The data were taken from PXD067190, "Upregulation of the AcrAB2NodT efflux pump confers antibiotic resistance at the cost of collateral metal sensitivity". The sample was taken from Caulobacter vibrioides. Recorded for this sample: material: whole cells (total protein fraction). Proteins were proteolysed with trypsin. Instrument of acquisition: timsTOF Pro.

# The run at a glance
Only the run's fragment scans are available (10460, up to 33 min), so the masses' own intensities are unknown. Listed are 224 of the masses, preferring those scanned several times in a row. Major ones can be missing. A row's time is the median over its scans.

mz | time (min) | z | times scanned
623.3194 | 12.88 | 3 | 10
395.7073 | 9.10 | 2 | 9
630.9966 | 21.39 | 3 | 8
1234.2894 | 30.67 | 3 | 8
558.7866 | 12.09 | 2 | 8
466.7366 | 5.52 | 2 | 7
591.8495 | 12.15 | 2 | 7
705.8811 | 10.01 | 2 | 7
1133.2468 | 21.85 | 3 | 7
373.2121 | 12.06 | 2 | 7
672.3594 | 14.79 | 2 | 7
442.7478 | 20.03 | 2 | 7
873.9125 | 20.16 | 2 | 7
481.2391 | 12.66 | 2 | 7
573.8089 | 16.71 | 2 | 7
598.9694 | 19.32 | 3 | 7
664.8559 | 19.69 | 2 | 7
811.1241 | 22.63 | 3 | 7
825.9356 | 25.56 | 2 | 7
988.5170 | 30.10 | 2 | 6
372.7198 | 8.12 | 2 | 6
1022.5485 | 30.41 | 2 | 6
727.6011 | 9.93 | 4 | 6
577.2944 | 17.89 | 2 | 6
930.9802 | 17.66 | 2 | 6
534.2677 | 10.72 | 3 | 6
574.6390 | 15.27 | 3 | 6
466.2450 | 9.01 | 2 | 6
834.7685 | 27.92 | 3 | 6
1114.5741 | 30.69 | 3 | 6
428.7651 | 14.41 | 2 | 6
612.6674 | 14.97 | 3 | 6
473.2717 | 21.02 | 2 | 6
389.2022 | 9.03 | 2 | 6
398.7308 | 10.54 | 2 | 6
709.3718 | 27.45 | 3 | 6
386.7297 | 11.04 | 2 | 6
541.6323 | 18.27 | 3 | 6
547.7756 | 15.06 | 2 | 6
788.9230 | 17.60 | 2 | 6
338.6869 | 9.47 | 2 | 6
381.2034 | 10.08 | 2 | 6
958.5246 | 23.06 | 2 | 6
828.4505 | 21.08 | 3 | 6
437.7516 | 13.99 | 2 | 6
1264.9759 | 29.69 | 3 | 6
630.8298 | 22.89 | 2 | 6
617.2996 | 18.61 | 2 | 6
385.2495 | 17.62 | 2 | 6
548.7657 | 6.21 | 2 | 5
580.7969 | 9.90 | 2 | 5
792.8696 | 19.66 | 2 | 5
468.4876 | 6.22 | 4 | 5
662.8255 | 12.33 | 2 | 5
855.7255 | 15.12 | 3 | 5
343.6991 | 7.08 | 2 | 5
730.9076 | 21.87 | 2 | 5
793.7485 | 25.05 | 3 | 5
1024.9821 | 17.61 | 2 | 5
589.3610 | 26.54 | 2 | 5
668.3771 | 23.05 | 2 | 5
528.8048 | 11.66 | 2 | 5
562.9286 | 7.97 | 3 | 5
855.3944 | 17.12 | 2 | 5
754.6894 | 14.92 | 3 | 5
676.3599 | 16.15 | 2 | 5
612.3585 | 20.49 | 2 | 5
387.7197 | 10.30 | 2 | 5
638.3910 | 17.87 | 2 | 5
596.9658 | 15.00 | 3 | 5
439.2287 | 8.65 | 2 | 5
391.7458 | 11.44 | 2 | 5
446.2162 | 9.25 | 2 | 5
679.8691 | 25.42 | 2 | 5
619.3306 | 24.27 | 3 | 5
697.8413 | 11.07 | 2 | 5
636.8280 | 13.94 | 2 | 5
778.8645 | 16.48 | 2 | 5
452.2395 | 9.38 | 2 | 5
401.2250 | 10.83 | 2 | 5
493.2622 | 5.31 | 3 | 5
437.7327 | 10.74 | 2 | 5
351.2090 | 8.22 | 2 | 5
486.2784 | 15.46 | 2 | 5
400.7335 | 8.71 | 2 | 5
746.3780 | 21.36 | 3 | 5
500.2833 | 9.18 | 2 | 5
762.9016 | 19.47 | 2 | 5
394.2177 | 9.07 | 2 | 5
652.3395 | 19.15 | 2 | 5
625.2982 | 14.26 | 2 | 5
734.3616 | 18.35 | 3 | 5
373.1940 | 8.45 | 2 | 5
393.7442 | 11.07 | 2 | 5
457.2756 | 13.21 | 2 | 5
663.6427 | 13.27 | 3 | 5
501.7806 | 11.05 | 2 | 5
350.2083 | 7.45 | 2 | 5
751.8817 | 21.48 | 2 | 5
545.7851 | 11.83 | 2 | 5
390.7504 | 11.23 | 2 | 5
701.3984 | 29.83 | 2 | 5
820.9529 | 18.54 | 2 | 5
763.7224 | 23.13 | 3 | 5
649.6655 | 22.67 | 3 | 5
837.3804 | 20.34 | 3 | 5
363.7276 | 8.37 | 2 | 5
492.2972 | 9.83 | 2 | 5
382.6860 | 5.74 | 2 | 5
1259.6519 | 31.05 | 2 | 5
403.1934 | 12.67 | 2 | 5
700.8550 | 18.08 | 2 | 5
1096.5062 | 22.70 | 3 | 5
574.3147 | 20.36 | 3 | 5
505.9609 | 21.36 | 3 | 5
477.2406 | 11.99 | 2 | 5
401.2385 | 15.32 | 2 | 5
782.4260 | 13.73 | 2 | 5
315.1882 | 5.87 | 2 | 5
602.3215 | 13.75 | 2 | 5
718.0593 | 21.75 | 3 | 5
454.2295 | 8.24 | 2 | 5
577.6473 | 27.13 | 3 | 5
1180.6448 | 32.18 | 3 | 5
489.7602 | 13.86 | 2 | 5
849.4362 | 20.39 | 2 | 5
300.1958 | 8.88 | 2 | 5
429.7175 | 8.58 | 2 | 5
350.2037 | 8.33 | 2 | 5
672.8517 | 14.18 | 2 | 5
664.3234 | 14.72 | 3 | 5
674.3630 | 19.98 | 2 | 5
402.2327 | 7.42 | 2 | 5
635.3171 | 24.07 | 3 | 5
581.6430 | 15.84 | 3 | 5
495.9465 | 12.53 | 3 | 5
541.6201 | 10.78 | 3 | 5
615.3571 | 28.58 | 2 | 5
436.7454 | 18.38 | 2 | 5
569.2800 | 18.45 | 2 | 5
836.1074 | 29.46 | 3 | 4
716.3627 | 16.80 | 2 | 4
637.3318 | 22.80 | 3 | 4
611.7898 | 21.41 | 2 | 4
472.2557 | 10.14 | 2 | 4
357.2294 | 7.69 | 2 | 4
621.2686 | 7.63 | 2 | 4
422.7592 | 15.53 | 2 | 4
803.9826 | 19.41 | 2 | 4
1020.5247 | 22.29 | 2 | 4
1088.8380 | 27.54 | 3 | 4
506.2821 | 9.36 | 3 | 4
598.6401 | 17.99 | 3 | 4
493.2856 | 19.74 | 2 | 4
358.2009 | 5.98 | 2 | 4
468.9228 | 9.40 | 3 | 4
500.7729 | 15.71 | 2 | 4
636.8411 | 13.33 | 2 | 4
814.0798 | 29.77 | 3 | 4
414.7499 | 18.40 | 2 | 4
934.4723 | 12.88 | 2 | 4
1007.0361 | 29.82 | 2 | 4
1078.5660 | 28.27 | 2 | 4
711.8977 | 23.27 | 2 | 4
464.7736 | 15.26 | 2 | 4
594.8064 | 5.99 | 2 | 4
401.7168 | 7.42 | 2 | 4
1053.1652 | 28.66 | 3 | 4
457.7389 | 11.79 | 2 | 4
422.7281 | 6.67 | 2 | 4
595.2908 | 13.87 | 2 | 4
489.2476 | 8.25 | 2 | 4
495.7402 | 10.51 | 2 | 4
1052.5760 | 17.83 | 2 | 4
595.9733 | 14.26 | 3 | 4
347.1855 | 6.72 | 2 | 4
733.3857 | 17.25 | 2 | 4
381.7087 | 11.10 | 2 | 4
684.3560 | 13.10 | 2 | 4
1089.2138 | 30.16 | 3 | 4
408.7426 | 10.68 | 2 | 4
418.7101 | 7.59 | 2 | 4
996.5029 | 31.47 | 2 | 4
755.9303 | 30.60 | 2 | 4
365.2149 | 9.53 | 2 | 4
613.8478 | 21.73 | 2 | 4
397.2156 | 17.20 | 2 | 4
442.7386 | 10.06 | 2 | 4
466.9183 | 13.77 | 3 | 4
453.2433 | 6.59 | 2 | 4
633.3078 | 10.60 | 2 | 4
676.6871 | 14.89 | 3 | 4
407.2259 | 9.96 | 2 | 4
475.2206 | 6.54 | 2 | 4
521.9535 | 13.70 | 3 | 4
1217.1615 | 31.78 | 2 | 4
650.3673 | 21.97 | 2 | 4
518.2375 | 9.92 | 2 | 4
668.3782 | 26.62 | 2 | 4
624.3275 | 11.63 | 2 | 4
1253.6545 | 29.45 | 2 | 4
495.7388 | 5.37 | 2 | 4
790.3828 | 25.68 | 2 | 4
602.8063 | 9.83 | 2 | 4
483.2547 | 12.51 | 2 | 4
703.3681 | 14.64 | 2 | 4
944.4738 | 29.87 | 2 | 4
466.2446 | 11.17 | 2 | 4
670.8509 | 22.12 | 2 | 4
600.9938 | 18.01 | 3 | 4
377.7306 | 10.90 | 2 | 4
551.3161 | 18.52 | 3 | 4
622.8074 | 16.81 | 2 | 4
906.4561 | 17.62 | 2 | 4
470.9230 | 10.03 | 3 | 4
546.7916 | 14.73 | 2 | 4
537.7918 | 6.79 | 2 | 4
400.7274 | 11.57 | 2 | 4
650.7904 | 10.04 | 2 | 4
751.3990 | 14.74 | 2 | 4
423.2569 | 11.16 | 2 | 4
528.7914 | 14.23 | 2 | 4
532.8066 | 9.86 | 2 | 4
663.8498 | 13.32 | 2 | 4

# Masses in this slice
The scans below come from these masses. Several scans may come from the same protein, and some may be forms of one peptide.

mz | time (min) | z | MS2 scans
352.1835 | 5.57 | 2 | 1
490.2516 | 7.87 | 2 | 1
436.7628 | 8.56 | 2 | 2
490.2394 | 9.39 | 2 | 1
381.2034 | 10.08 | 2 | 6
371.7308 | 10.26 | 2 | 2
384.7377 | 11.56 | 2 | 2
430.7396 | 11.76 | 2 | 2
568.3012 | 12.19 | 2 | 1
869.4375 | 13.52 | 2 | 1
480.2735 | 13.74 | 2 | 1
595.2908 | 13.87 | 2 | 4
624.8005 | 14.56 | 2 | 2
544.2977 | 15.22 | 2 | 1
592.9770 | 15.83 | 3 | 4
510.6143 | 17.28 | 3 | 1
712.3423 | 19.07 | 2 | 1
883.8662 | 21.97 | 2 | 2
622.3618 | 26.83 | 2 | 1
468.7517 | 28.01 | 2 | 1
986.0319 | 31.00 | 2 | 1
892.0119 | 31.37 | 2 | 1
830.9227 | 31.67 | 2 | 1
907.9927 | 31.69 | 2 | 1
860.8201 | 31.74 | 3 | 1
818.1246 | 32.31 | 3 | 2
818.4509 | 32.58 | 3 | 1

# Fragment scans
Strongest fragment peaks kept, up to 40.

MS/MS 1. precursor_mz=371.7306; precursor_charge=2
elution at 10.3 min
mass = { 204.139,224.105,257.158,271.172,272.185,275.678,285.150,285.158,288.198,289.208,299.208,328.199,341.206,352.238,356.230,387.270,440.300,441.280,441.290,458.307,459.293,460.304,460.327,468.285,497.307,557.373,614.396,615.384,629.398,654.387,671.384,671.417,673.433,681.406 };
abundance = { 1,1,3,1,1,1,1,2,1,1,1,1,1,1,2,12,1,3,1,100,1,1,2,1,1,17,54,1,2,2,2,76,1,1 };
Best hit: AGGVAVIR - 99%
From: Chaperonin GroEL (groEL, P0CAT9)
Ions assigned: 288.198 -> y(2), 387.270 -> y(3), 458.307 -> y(4), 557.373 -> y(5), 614.396 -> y(6), 671.417 -> y(7), 285.158 -> b(4), 271.172 -> y(2)-NH3, 441.280 -> y(4)-NH3, 654.387 -> y(7)-NH3, 257.158 -> a(4)

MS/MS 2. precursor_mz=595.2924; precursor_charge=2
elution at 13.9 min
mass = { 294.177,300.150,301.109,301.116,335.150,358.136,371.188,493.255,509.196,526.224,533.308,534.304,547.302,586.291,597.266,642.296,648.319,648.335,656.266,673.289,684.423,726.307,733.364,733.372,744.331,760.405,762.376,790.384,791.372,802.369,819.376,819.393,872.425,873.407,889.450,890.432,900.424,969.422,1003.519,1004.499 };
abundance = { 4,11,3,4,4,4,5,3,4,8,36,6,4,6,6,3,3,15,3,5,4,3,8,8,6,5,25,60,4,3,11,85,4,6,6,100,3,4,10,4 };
Best hit: ADIAGNDPAAFK - 99%
From: Large ribosomal subunit protein bL20 (rplT, Q9A9E3)
Ions assigned: 294.177 -> y(2), 533.308 -> y(5), 648.335 -> y(6), 762.376 -> y(7), 819.393 -> y(8), 890.432 -> y(9), 1003.519 -> y(10), 300.150 -> b(3), 371.188 -> b(4), 802.369 -> y(8)-NH3, 872.425 -> y(9)-H2O, 873.407 -> y(9)-NH3, 493.255 -> y(10)-H2O++, 586.291 -> prec-H2O++, 358.136 -> internal-AGND

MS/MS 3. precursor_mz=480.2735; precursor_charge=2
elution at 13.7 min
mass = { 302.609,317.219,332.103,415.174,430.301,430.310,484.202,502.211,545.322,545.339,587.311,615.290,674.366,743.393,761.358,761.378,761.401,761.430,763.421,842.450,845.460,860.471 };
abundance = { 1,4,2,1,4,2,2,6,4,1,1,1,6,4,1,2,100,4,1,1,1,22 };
Best hit: VVSEDIGIK - 50%; else VVSEDLGIK - 50%
From: Chaperonin GroEL (groEL, P0CAT9)
Ions assigned (best match): 317.219 -> y(3), 430.301 -> y(4), 545.322 -> y(5), 674.366 -> y(6), 761.401 -> y(7), 860.471 -> y(8), 743.393 -> y(7)-H2O, 842.450 -> y(8)-H2O

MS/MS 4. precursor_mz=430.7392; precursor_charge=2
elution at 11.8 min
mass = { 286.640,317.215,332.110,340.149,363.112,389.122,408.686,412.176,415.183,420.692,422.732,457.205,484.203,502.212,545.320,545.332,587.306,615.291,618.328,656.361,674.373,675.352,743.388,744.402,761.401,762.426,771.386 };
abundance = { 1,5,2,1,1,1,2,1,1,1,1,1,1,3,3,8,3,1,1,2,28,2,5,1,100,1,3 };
Best hit: VSEDIGIK - 50%; else VSEDLGIK - 50%
From: Chaperonin GroEL (groEL, P0CAT9)
Ions assigned (best match): 317.215 -> y(3), 545.332 -> y(5), 674.373 -> y(6), 761.401 -> y(7), 656.361 -> y(6)-H2O, 743.388 -> y(7)-H2O, 332.110 -> internal-SED, 415.183 -> internal-EDIG

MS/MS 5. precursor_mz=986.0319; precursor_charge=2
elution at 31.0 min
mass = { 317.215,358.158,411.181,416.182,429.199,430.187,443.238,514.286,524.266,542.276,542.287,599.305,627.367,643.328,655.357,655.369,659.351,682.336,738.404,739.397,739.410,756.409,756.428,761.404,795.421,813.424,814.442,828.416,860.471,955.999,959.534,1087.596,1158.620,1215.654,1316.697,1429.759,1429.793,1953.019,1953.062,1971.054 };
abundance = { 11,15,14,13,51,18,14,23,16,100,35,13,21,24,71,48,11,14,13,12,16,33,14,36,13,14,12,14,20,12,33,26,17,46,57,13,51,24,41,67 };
Best hit: EDIAILTGAQVVSEDIGIK - 50%; else EDIAILTGAQVVSEDLGIK - 50%
From: Chaperonin GroEL (groEL, P0CAT9)
Ions assigned (best match): 317.215 -> y(3), 761.404 -> y(7), 860.471 -> y(8), 959.534 -> y(9), 1087.596 -> y(10), 1158.620 -> y(11), 1215.654 -> y(12), 1316.697 -> y(13), 1429.793 -> y(14), 358.158 -> b(3), 429.199 -> b(4), 542.287 -> b(5), 655.369 -> b(6), 756.409 -> b(7), 813.424 -> b(8), 411.181 -> b(4)-H2O, 524.266 -> b(5)-H2O, 738.404 -> b(7)-H2O, 795.421 -> b(8)-H2O, 514.286 -> a(5), 627.367 -> a(6), 1971.054 -> prec

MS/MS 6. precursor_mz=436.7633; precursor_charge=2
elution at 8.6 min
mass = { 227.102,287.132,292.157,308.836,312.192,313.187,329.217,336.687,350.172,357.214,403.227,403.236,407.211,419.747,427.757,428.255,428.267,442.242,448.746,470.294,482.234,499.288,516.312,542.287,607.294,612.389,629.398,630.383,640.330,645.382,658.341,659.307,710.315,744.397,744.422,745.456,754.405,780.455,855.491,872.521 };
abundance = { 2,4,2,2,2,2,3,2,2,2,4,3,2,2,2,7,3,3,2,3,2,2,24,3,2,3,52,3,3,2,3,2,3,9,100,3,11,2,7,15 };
Best hit: KDILVER - 95%
From: N-succinylglutamate 5-semialdehyde dehydrogenase 2 (astD2, Q9A7W2)
Ions assigned: 403.227 -> y(3), 516.312 -> y(4), 629.398 -> y(5), 744.422 -> y(6), 357.214 -> b(3), 470.294 -> b(4), 287.132 -> y(2)-NH3, 499.288 -> y(4)-NH3, 227.102 -> b(2)-NH3, 329.217 -> a(3), 427.757 -> prec-H2O++, 428.255 -> prec-NH3++, 872.521 -> prec

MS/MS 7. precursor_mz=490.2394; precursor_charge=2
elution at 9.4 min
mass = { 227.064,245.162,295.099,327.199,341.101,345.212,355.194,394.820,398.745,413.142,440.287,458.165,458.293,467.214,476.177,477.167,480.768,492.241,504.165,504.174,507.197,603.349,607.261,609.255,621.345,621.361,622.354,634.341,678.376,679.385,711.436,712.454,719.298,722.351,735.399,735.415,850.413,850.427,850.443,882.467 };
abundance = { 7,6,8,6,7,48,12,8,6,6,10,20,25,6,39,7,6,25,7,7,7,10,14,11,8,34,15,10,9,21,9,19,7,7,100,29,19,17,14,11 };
Best hit: EDGGYITPK - 99%
From: Aspartate-semialdehyde dehydrogenase (asd, A0A290MWM2)
Ions assigned: 345.212 -> y(3), 458.293 -> y(4), 621.361 -> y(5), 678.376 -> y(6), 735.399 -> y(7), 850.427 -> y(8), 327.199 -> y(3)-H2O, 440.287 -> y(4)-H2O, 603.349 -> y(5)-H2O, 227.064 -> b(2)-H2O, 504.174 -> b(5)-H2O

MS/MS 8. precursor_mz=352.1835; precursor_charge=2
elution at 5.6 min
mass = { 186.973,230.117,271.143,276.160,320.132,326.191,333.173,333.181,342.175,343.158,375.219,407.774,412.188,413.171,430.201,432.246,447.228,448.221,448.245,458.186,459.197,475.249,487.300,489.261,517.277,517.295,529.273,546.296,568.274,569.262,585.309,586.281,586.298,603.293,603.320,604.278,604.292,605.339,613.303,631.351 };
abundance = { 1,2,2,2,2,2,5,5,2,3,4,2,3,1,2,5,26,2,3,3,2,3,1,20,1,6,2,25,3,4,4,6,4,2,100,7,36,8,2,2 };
Best hit: VDGVGEK - 99%
From: Chaperonin GroEL (groEL, P0CAT9)
Ions assigned: 276.160 -> y(2), 333.173 -> y(3), 432.246 -> y(4), 489.261 -> y(5), 604.292 -> y(6), 586.281 -> y(6)-H2O, 343.158 -> internal-GVGE

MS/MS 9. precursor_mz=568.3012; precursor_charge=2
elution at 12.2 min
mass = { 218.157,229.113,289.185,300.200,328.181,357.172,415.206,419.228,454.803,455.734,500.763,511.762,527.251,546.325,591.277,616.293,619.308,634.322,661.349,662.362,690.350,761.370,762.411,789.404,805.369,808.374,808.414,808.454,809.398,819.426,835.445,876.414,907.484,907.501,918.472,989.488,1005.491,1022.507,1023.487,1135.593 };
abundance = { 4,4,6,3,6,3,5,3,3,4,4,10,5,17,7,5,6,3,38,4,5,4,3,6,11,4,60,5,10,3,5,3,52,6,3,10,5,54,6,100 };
Best hit: IDVFDKEAAK - 99%
From: GMP synthase [glutamine-hydrolyzing] (guaA, Q9A7U9)
Ions assigned: 289.185 -> y(3), 546.325 -> y(5), 661.349 -> y(6), 808.414 -> y(7), 907.484 -> y(8), 1022.507 -> y(9), 511.762 -> y(9)++, 229.113 -> b(2), 328.181 -> b(3), 989.488 -> b(9), 1005.491 -> y(9)-NH3, 415.206 -> b(7)-H2O++, 1135.593 -> prec

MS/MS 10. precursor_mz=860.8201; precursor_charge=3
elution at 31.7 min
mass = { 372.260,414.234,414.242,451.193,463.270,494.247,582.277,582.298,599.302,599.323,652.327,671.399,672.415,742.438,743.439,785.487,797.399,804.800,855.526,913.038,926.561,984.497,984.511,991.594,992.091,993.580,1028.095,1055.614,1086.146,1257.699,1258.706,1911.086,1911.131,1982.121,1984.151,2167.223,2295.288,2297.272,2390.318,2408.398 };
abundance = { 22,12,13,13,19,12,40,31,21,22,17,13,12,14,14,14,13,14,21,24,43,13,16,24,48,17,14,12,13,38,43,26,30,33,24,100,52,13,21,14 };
Best hit: TALQNAASVAGLLITTEAAIVEAPKK - 99%
From: Chaperonin GroEL (groEL, P0CAT9)
Ions assigned: 372.260 -> y(3), 671.399 -> y(6), 855.526 -> y(8), 926.561 -> y(9), 1055.614 -> y(10), 1257.699 -> y(12), 742.438 -> y(14)++, 1911.131 -> y(19), 1982.121 -> y(20), 991.594 -> y(20)++, 2167.223 -> y(22), 2295.288 -> y(23), 2408.398 -> y(24), 414.234 -> b(4), 599.323 -> b(6), 984.511 -> b(11), 2390.318 -> y(24)-H2O, 582.298 -> b(6)-NH3, 992.091 -> y(20)++ isotope, 1258.706 -> y(12) isotope

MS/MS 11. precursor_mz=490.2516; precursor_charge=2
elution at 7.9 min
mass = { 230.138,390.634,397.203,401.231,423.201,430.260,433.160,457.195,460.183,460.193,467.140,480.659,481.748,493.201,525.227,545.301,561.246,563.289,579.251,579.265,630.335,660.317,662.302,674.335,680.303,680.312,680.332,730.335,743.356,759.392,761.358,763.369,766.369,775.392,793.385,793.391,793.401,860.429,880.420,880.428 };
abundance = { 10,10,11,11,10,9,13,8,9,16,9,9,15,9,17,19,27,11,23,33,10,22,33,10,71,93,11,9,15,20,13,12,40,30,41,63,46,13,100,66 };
Best hit: VSITKDDTT - 99%
From: Chaperonin GroEL (groEL, P0CAT9)
Ions assigned: 579.265 -> y(5), 680.312 -> y(6), 793.391 -> y(7), 397.203 -> y(7)++, 880.428 -> y(8), 759.392 -> b(7), 860.429 -> b(8), 433.160 -> y(4)-H2O, 561.246 -> y(5)-H2O, 662.302 -> y(6)-H2O, 775.392 -> y(7)-H2O

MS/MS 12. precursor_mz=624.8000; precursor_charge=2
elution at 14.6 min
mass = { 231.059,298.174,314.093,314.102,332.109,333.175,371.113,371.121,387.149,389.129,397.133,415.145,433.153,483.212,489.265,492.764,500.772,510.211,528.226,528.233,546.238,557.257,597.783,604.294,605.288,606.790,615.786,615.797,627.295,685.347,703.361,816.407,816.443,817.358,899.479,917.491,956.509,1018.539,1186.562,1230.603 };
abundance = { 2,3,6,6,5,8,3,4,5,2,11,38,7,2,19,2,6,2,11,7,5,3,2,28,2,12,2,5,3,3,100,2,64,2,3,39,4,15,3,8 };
Relative to scan 8, the neutral mass is about 545.23 Da heavier. Recurring here: scan 8's y(3), y(5) and y(6).
Best hit: DDTTIVDGVGEK - 99%
From: Chaperonin GroEL (groEL, P0CAT9)
Ions assigned: 333.175 -> y(3), 489.265 -> y(5), 604.294 -> y(6), 703.361 -> y(7), 816.443 -> y(8), 917.491 -> y(9), 1018.539 -> y(10), 231.059 -> b(2), 332.109 -> b(3), 433.153 -> b(4), 546.238 -> b(5), 817.358 -> b(8), 685.347 -> y(7)-H2O, 899.479 -> y(9)-H2O, 500.772 -> y(10)-H2O++, 314.102 -> b(3)-H2O, 415.145 -> b(4)-H2O, 528.233 -> b(5)-H2O, 627.295 -> b(6)-H2O, 615.797 -> prec-H2O++

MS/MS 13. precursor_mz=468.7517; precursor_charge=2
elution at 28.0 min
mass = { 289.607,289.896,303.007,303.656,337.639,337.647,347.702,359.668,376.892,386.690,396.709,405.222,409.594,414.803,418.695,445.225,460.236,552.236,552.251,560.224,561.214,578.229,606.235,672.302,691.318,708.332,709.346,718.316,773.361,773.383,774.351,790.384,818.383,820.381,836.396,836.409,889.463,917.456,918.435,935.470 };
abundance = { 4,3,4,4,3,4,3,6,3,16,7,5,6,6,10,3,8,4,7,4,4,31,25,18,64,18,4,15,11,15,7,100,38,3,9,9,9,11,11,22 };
Best hit: none found

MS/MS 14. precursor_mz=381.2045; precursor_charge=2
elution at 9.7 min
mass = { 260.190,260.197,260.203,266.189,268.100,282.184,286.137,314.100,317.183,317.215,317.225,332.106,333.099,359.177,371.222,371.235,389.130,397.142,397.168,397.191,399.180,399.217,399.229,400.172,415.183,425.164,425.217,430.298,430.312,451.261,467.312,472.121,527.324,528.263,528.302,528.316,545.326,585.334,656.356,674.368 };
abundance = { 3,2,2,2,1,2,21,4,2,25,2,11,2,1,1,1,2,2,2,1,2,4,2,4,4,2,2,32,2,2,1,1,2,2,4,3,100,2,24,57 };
Best hit: SEDIGIK - 50%; else SEDLGIK - 50%
From: Chaperonin GroEL (groEL, P0CAT9)
Ions assigned (best match): 260.197 -> y(2), 317.215 -> y(3), 430.298 -> y(4), 545.326 -> y(5), 674.368 -> y(6), 332.106 -> b(3), 528.302 -> y(5)-NH3, 656.356 -> y(6)-H2O, 314.100 -> b(3)-H2O, 286.137 -> internal-DIG

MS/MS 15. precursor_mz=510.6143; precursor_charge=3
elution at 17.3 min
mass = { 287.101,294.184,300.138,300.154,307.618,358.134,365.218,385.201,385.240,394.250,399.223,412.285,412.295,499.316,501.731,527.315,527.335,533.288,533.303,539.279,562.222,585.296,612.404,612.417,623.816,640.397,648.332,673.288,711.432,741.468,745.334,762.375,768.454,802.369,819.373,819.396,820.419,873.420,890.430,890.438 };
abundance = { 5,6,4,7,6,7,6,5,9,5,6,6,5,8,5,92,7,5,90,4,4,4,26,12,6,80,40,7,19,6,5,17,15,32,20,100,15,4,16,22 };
Compared with scan 2, this peptide measures about 340.25 Da heavier. The peaks in common include that scan's y(2), y(5), y(6), y(7), y(8) and y(9). Shifted by that mass: scan 2's b(3) to 640.397 (b(6) here), b(4) to 711.432 (b(7) here).
Best hit: KVLADIAGNDPAAFK - 99%
From: Large ribosomal subunit protein bL20 (rplT, Q9A9E3)
Ions assigned: 294.184 -> y(2), 365.218 -> y(3), 533.303 -> y(5), 648.332 -> y(6), 762.375 -> y(7), 819.396 -> y(8), 890.438 -> y(9), 412.295 -> b(4), 527.315 -> b(5), 640.397 -> b(6), 711.432 -> b(7), 768.454 -> b(8), 802.369 -> y(8)-NH3, 873.420 -> y(9)-NH3, 539.279 -> b(11)-NH3++, 612.404 -> a(6), 300.154 -> internal-LAD, 358.134 -> internal-AGND, 399.223 -> internal-VLAD

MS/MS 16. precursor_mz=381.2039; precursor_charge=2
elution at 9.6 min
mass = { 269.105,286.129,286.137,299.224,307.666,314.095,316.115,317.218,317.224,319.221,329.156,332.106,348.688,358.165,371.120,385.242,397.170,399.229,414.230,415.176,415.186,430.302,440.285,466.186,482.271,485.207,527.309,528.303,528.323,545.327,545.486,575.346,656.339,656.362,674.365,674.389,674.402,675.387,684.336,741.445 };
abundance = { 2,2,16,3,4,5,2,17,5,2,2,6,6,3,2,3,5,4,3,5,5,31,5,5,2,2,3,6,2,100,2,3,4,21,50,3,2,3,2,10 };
Best hit: SEDIGIK - 50%; else SEDLGIK - 50%
From: Chaperonin GroEL (groEL, P0CAT9)
Ions assigned (best match): 317.218 -> y(3), 430.302 -> y(4), 545.327 -> y(5), 674.365 -> y(6), 332.106 -> b(3), 527.309 -> y(5)-H2O, 528.303 -> y(5)-NH3, 656.362 -> y(6)-H2O, 314.095 -> b(3)-H2O, 286.137 -> internal-DIG

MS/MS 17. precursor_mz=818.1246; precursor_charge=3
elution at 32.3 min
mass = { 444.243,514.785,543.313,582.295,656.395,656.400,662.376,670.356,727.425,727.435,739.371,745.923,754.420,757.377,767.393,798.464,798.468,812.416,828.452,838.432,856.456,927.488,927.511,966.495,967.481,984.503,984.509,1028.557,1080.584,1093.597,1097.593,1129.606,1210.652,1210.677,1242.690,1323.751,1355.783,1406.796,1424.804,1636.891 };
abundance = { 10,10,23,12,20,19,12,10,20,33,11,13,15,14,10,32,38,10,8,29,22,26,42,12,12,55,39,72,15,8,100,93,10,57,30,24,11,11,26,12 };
Relative to scan 10, the neutral mass is about 128.09 Da lighter. The peaks in common include that scan's b(11). Shifted by that mass: that scan's y(6) to 543.313 (y(5) here), y(8) to 727.435 (y(7) here), y(9) to 798.468 (y(8) here), y(10) to 927.511 (y(9) here), y(12) to 1129.606 (y(11) here).
Best hit: TALQNAASVAGLLITTEAAIVEAPK - 99%
From: Chaperonin GroEL (groEL, P0CAT9)
Ions assigned: 444.243 -> y(4), 543.313 -> y(5), 656.400 -> y(6), 727.435 -> y(7), 798.468 -> y(8), 927.511 -> y(9), 1028.557 -> y(10), 514.785 -> y(10)++, 1129.606 -> y(11), 1242.690 -> y(12), 1355.783 -> y(13), 670.356 -> b(7), 757.377 -> b(8), 856.456 -> b(9), 927.488 -> b(10), 984.509 -> b(11), 1097.593 -> b(12), 1210.677 -> b(13), 1323.751 -> b(14), 1424.804 -> b(15), 582.295 -> b(6)-NH3, 739.371 -> b(8)-H2O, 838.432 -> b(9)-H2O, 966.495 -> b(11)-H2O, 967.481 -> b(11)-NH3, 1406.796 -> b(15)-H2O, 1636.891 -> b(17)-H2O, 828.452 -> a(9)

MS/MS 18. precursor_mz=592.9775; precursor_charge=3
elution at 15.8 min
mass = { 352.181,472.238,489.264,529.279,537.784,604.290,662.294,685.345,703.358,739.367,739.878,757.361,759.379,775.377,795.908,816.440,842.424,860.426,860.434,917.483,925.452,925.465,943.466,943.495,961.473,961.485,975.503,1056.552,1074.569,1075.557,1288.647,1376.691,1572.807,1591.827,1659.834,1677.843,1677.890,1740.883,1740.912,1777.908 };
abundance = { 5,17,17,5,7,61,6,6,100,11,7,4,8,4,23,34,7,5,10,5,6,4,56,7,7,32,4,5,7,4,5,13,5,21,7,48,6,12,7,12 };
Compared with scan 12, this peptide measures about 528.33 Da heavier. The peaks in common include scan 12's y(5), y(6), y(7), y(8) and y(9). Moved by the same mass: scan 12's b(2) to 759.379 (b(7) here), b(3) to 860.434 (b(8) here), b(4) to 961.485 (b(9) here), b(5) to 1074.569 (b(10) here).
Best hit: VSITKDDTTIVDGVGEK - 99%
From: Chaperonin GroEL (groEL, P0CAT9)
Ions assigned: 489.264 -> y(5), 604.290 -> y(6), 703.358 -> y(7), 352.181 -> y(7)++, 816.440 -> y(8), 917.483 -> y(9), 1376.691 -> y(13), 739.367 -> y(14)++, 795.908 -> y(15)++, 1677.843 -> y(16), 759.379 -> b(7), 860.434 -> b(8), 961.485 -> b(9), 1074.569 -> b(10), 537.784 -> b(10)++, 1288.647 -> b(12), 472.238 -> y(5)-NH3, 685.345 -> y(7)-H2O, 1572.807 -> y(15)-H2O, 1659.834 -> y(16)-H2O, 842.424 -> b(8)-H2O, 943.466 -> b(9)-H2O, 1056.552 -> b(10)-H2O

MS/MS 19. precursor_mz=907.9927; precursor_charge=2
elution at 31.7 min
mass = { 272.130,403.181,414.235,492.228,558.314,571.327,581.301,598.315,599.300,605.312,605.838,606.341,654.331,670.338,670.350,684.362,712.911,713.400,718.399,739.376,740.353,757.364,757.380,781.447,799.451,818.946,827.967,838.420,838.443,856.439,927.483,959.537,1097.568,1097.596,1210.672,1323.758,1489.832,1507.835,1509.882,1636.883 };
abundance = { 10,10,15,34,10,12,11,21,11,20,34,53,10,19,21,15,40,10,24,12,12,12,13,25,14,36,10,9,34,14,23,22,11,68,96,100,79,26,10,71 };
Against scan 17, this peptide measures about 637.38 Da lighter. Recurring here: that scan's b(7), b(8), b(9), b(10), b(12), b(13) and b(14). Moved by the same mass: that scan's y(11) to 492.228 (y(5) here), y(12) to 605.312 (y(6) here), y(13) to 718.399 (y(7) here).
Best hit: TALQNAASVAGLLITTEAA - 90%
From: Chaperonin GroEL (groEL, P0CAT9)
Ions assigned: 492.228 -> y(5), 605.312 -> y(6), 718.399 -> y(7), 959.537 -> y(10), 414.235 -> b(4), 670.350 -> b(7), 757.380 -> b(8), 856.439 -> b(9), 927.483 -> b(10), 1097.596 -> b(12), 1210.672 -> b(13), 1323.758 -> b(14), 581.301 -> b(6)-H2O, 739.376 -> b(8)-H2O, 740.353 -> b(8)-NH3, 838.443 -> b(9)-H2O, 1507.835 -> b(16)-H2O, 1636.883 -> b(17)-H2O, 403.181 -> internal-TTEA

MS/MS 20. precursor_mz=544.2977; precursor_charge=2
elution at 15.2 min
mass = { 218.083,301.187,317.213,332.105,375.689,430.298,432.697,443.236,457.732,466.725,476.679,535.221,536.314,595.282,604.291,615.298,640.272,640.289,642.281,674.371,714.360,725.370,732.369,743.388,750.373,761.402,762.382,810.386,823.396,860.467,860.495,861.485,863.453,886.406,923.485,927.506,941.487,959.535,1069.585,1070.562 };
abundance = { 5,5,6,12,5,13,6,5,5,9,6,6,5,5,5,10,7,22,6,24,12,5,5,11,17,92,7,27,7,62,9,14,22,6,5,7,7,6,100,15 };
Best hit: QVVSEDIGIK - 45%; else QVVSEDLGIK - 45%
From: Chaperonin GroEL (groEL, P0CAT9)
Ions assigned (best match): 317.213 -> y(3), 430.298 -> y(4), 674.371 -> y(6), 761.402 -> y(7), 860.467 -> y(8), 959.535 -> y(9), 941.487 -> b(9), 743.388 -> y(7)-H2O, 640.289 -> b(6)-H2O, 810.386 -> b(8)-H2O, 923.485 -> b(9)-H2O, 332.105 -> internal-SED

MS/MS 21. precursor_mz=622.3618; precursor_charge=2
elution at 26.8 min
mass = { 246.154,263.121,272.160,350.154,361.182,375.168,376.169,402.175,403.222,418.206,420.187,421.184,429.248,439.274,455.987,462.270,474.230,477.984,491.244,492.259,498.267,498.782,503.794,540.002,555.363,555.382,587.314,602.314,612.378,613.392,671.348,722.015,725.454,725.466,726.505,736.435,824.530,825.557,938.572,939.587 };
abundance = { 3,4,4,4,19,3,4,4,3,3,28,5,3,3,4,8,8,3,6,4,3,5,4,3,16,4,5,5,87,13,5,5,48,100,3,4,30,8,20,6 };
Best hit: ASFNVLGPLVAR - 99%
From: UDP-N-acetylglucosamine 1-carboxyvinyltransferase (murA, Q9A5U7)
Ions assigned: 246.154 -> y(2), 555.363 -> y(5), 612.378 -> y(6), 725.466 -> y(7), 824.530 -> y(8), 938.572 -> y(9), 420.187 -> b(4), 402.175 -> b(4)-H2O, 671.348 -> b(7)-H2O, 361.182 -> internal-FNV

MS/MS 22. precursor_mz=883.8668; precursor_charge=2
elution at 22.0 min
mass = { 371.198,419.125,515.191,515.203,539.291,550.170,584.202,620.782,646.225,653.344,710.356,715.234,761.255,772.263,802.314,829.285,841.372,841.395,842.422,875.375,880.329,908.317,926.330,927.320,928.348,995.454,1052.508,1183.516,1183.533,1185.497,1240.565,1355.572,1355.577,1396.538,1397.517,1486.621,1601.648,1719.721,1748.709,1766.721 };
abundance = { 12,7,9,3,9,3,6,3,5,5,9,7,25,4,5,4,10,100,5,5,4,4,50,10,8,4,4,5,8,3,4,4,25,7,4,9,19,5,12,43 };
Best hit: KGGGAPAGGGMPGGMGDMDF - 99%
From: Chaperonin GroEL (groEL, P0CAT9)
Ions assigned: 584.202 -> y(5), 715.234 -> y(6), 772.263 -> y(7), 829.285 -> y(8), 926.330 -> y(9), 1396.538 -> y(15), 371.198 -> b(5), 539.291 -> b(7), 653.344 -> b(9), 710.356 -> b(10), 841.395 -> b(11), 995.454 -> b(13), 1052.508 -> b(14), 1183.533 -> b(15), 1240.565 -> b(16), 620.782 -> b(16)++, 1355.577 -> b(17), 1486.621 -> b(18), 1601.648 -> b(19), 908.317 -> y(9)-H2O, 1766.721 -> prec, 419.125 -> internal-GDMD, 515.191 -> internal-PGGMGD

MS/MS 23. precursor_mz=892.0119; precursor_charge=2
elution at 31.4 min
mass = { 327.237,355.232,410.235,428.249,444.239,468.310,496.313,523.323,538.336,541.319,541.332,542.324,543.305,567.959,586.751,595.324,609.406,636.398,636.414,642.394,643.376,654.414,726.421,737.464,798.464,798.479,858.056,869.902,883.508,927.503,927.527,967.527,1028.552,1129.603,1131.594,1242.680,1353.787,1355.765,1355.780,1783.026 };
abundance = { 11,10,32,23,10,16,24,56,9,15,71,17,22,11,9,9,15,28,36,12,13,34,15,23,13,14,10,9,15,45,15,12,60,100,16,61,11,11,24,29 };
Relative to scan 17, the neutral mass is about 669.34 Da lighter. Shared peaks include that scan's y(4), y(5), y(8), y(9), y(10), y(11), y(12) and y(13). Moved by the same mass: scan 17's b(12) to 428.249 (b(5) here), b(13) to 541.332 (b(6) here), b(14) to 654.414 (b(7) here).
Best hit: SVAGLLITTEAAIVEAPK - 90%
From: Chaperonin GroEL (groEL, P0CAT9)
Ions assigned: 444.239 -> y(4), 543.305 -> y(5), 798.479 -> y(8), 927.503 -> y(9), 1028.552 -> y(10), 1129.603 -> y(11), 1242.680 -> y(12), 1355.780 -> y(13), 428.249 -> b(5), 541.332 -> b(6), 654.414 -> b(7), 726.421 -> y(14)-NH3++, 410.235 -> b(5)-H2O, 523.323 -> b(6)-H2O, 636.414 -> b(7)-H2O, 737.464 -> b(8)-H2O, 967.527 -> b(10)-H2O, 883.508 -> prec-NH3++, 355.232 -> internal-AGLL

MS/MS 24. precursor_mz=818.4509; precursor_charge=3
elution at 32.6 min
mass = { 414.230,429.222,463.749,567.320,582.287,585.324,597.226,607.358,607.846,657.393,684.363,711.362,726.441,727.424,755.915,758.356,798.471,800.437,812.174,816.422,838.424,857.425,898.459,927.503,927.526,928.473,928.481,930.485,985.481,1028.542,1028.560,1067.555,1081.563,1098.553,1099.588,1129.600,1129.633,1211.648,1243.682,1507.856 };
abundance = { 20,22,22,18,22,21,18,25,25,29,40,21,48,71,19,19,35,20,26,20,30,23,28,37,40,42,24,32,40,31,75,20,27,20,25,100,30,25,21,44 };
Relative to scan 17, this peptide measures about 0.98 Da heavier. The peaks in common include that scan's y(7), y(8), y(9), y(10) and y(11). Shifted by that mass: that scan's b(8) to 758.356, b(9) to 857.425, b(10) to 928.473, b(11) to 985.481, b(12) to 1098.553.
Best hit: TALQN[Deamidated]AASVAGLLITTEAAIVEAPK - 95%
From: Chaperonin GroEL (groEL, P0CAT9)
Ions assigned: 727.424 -> y(7), 798.471 -> y(8), 927.503 -> y(9), 1028.560 -> y(10), 1129.600 -> y(11), 927.526 -> y(19)++, 414.230 -> b(4), 758.356 -> b(8), 857.425 -> b(9), 928.473 -> b(10), 985.481 -> b(11), 1098.553 -> b(12), 1211.648 -> b(13), 1507.856 -> y(15)-H2O, 582.287 -> b(6)-H2O, 1081.563 -> b(12)-NH3

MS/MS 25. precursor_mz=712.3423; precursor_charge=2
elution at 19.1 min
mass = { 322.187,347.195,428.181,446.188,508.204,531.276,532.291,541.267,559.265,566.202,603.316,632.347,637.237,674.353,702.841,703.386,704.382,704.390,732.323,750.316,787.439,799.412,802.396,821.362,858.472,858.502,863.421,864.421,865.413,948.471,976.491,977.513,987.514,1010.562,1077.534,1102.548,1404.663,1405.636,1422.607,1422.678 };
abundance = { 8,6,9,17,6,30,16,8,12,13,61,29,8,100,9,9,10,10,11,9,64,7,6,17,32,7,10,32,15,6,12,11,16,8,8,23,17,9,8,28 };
Best hit: SSFDEALAAANATR - 99%
From: N-succinylglutamate 5-semialdehyde dehydrogenase 2 (astD2, Q9A7W2)
Ions assigned: 347.195 -> y(3), 532.291 -> y(5), 603.316 -> y(6), 674.353 -> y(7), 787.439 -> y(8), 858.472 -> y(9), 987.514 -> y(10), 1102.548 -> y(11), 566.202 -> b(5), 637.237 -> b(6), 750.316 -> b(7), 821.362 -> b(8), 732.323 -> b(7)-H2O

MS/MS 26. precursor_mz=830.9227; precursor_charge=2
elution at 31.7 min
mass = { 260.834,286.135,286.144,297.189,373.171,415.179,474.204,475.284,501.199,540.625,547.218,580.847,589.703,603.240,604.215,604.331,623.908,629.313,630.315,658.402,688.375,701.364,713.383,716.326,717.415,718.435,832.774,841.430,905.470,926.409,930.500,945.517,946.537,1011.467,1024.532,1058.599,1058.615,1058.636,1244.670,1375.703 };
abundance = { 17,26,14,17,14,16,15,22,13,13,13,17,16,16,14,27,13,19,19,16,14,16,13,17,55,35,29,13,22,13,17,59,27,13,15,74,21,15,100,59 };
Best hit: DGLMGEIDIIEGTLGK - 99%
From: 5-aminolevulinate synthase (B7Z12_06265, A0A258DAA4)
Ions assigned: 475.284 -> y(5), 604.331 -> y(6), 717.415 -> y(7), 945.517 -> y(9), 1058.615 -> y(10), 1244.670 -> y(12), 1375.703 -> y(13), 286.144 -> b(3), 474.204 -> b(5), 603.240 -> b(6), 716.326 -> b(7), 415.179 -> internal-GEID

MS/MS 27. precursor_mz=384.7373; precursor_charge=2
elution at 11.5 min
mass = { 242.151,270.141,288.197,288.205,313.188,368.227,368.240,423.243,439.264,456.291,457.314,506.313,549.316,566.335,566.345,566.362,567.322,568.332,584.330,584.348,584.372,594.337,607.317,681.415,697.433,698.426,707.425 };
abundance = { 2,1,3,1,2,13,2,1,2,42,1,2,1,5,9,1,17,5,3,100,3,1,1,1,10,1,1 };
Best hit: ALQAPIR - 95%
From: Chaperonin GroEL (groEL, P0CAT9)
Ions assigned: 288.205 -> y(2), 456.291 -> y(4), 584.348 -> y(5), 697.433 -> y(6), 313.188 -> b(3), 368.227 -> y(3)-NH3, 439.264 -> y(4)-NH3, 567.322 -> y(5)-NH3, 242.151 -> internal-LQ

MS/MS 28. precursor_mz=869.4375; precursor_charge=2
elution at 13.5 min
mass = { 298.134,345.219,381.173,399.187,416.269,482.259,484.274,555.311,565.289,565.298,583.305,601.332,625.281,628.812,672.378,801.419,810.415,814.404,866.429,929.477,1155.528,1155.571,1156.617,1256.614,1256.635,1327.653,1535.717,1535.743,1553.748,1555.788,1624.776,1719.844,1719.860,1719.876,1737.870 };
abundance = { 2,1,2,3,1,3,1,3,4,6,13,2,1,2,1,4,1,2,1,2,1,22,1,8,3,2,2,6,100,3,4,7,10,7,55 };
Best hit: IAPEATPEGAEAGQAGIR - 99%
From: Protein-export protein SecB (secB, Q9A224)
Ions assigned: 345.219 -> y(3), 672.378 -> y(7), 801.419 -> y(8), 929.477 -> y(10), 1155.571 -> y(12), 1256.614 -> y(13), 628.812 -> y(13)++, 1327.653 -> y(14), 1553.748 -> y(16), 1624.776 -> y(17), 482.259 -> b(5), 583.305 -> b(6), 866.429 -> b(9), 1535.743 -> y(16)-H2O, 565.298 -> b(6)-H2O, 555.311 -> a(6), 1737.870 -> prec, 399.187 -> internal-PEAT, 625.281 -> internal-PEATPE

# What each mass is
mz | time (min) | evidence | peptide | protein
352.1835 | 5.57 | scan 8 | VDGVGEK | groEL
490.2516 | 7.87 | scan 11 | VSITKDDTT | groEL
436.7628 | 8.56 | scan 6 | KDILVER | astD2
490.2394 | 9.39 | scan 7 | EDGGYITPK | asd
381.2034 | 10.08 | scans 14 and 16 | SEDIGIK (I or L uncertain) | groEL
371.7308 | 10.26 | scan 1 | AGGVAVIR | groEL
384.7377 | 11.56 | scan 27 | ALQAPIR | groEL
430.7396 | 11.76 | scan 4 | VSEDIGIK (I or L uncertain) | groEL
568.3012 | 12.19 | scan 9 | IDVFDKEAAK | guaA
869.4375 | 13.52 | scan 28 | IAPEATPEGAEAGQAGIR | secB
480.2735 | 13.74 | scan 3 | VVSEDIGIK (I or L uncertain) | groEL
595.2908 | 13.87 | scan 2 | ADIAGNDPAAFK | rplT
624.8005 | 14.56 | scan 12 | DDTTIVDGVGEK | groEL
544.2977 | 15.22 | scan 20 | QVVSEDIGIK (I or L uncertain) | groEL
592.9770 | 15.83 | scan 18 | VSITKDDTTIVDGVGEK | groEL
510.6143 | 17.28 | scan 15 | KVLADIAGNDPAAFK | rplT
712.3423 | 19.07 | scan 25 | SSFDEALAAANATR | astD2
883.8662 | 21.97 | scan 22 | KGGGAPAGGGMPGGMGDMDF | groEL
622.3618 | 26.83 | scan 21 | ASFNVLGPLVAR | murA
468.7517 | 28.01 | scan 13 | unknown | -
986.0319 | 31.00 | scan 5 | EDIAILTGAQVVSEDIGIK (I or L uncertain) | groEL
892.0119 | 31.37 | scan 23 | SVAGLLITTEAAIVEAPK | groEL
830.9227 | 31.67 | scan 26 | DGLMGEIDIIEGTLGK | 5-aminolevulinate synthase (A0A258DAA4)
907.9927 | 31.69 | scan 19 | TALQNAASVAGLLITTEAA | groEL
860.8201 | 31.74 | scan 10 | TALQNAASVAGLLITTEAAIVEAPKK | groEL
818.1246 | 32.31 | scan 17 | TALQNAASVAGLLITTEAAIVEAPK | groEL
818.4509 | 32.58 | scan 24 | TALQN[Deamidated]AASVAGLLITTEAAIVEAPK | groEL

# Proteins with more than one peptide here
- Scans 1, 3, 4, 5, 8, 10, 11, 12, 14, 16, 17, 18, 19, 20, 22, 23, 24 and 27: 16 peptides of Chaperonin GroEL (groEL, P0CAT9). These scans cover residues 290-308, 323-339, 373-380, 446-452 and 503-547 of its 547 residues.
- Scans 2 and 15: 2 peptides of Large ribosomal subunit protein bL20 (rplT, Q9A9E3). These scans cover residues 93-107 of its 118 residues.
- Scans 6 and 25: 2 peptides of N-succinylglutamate 5-semialdehyde dehydrogenase 2 (astD2, Q9A7W2). These scans cover residues 71-77 and 386-399 of its 485 residues.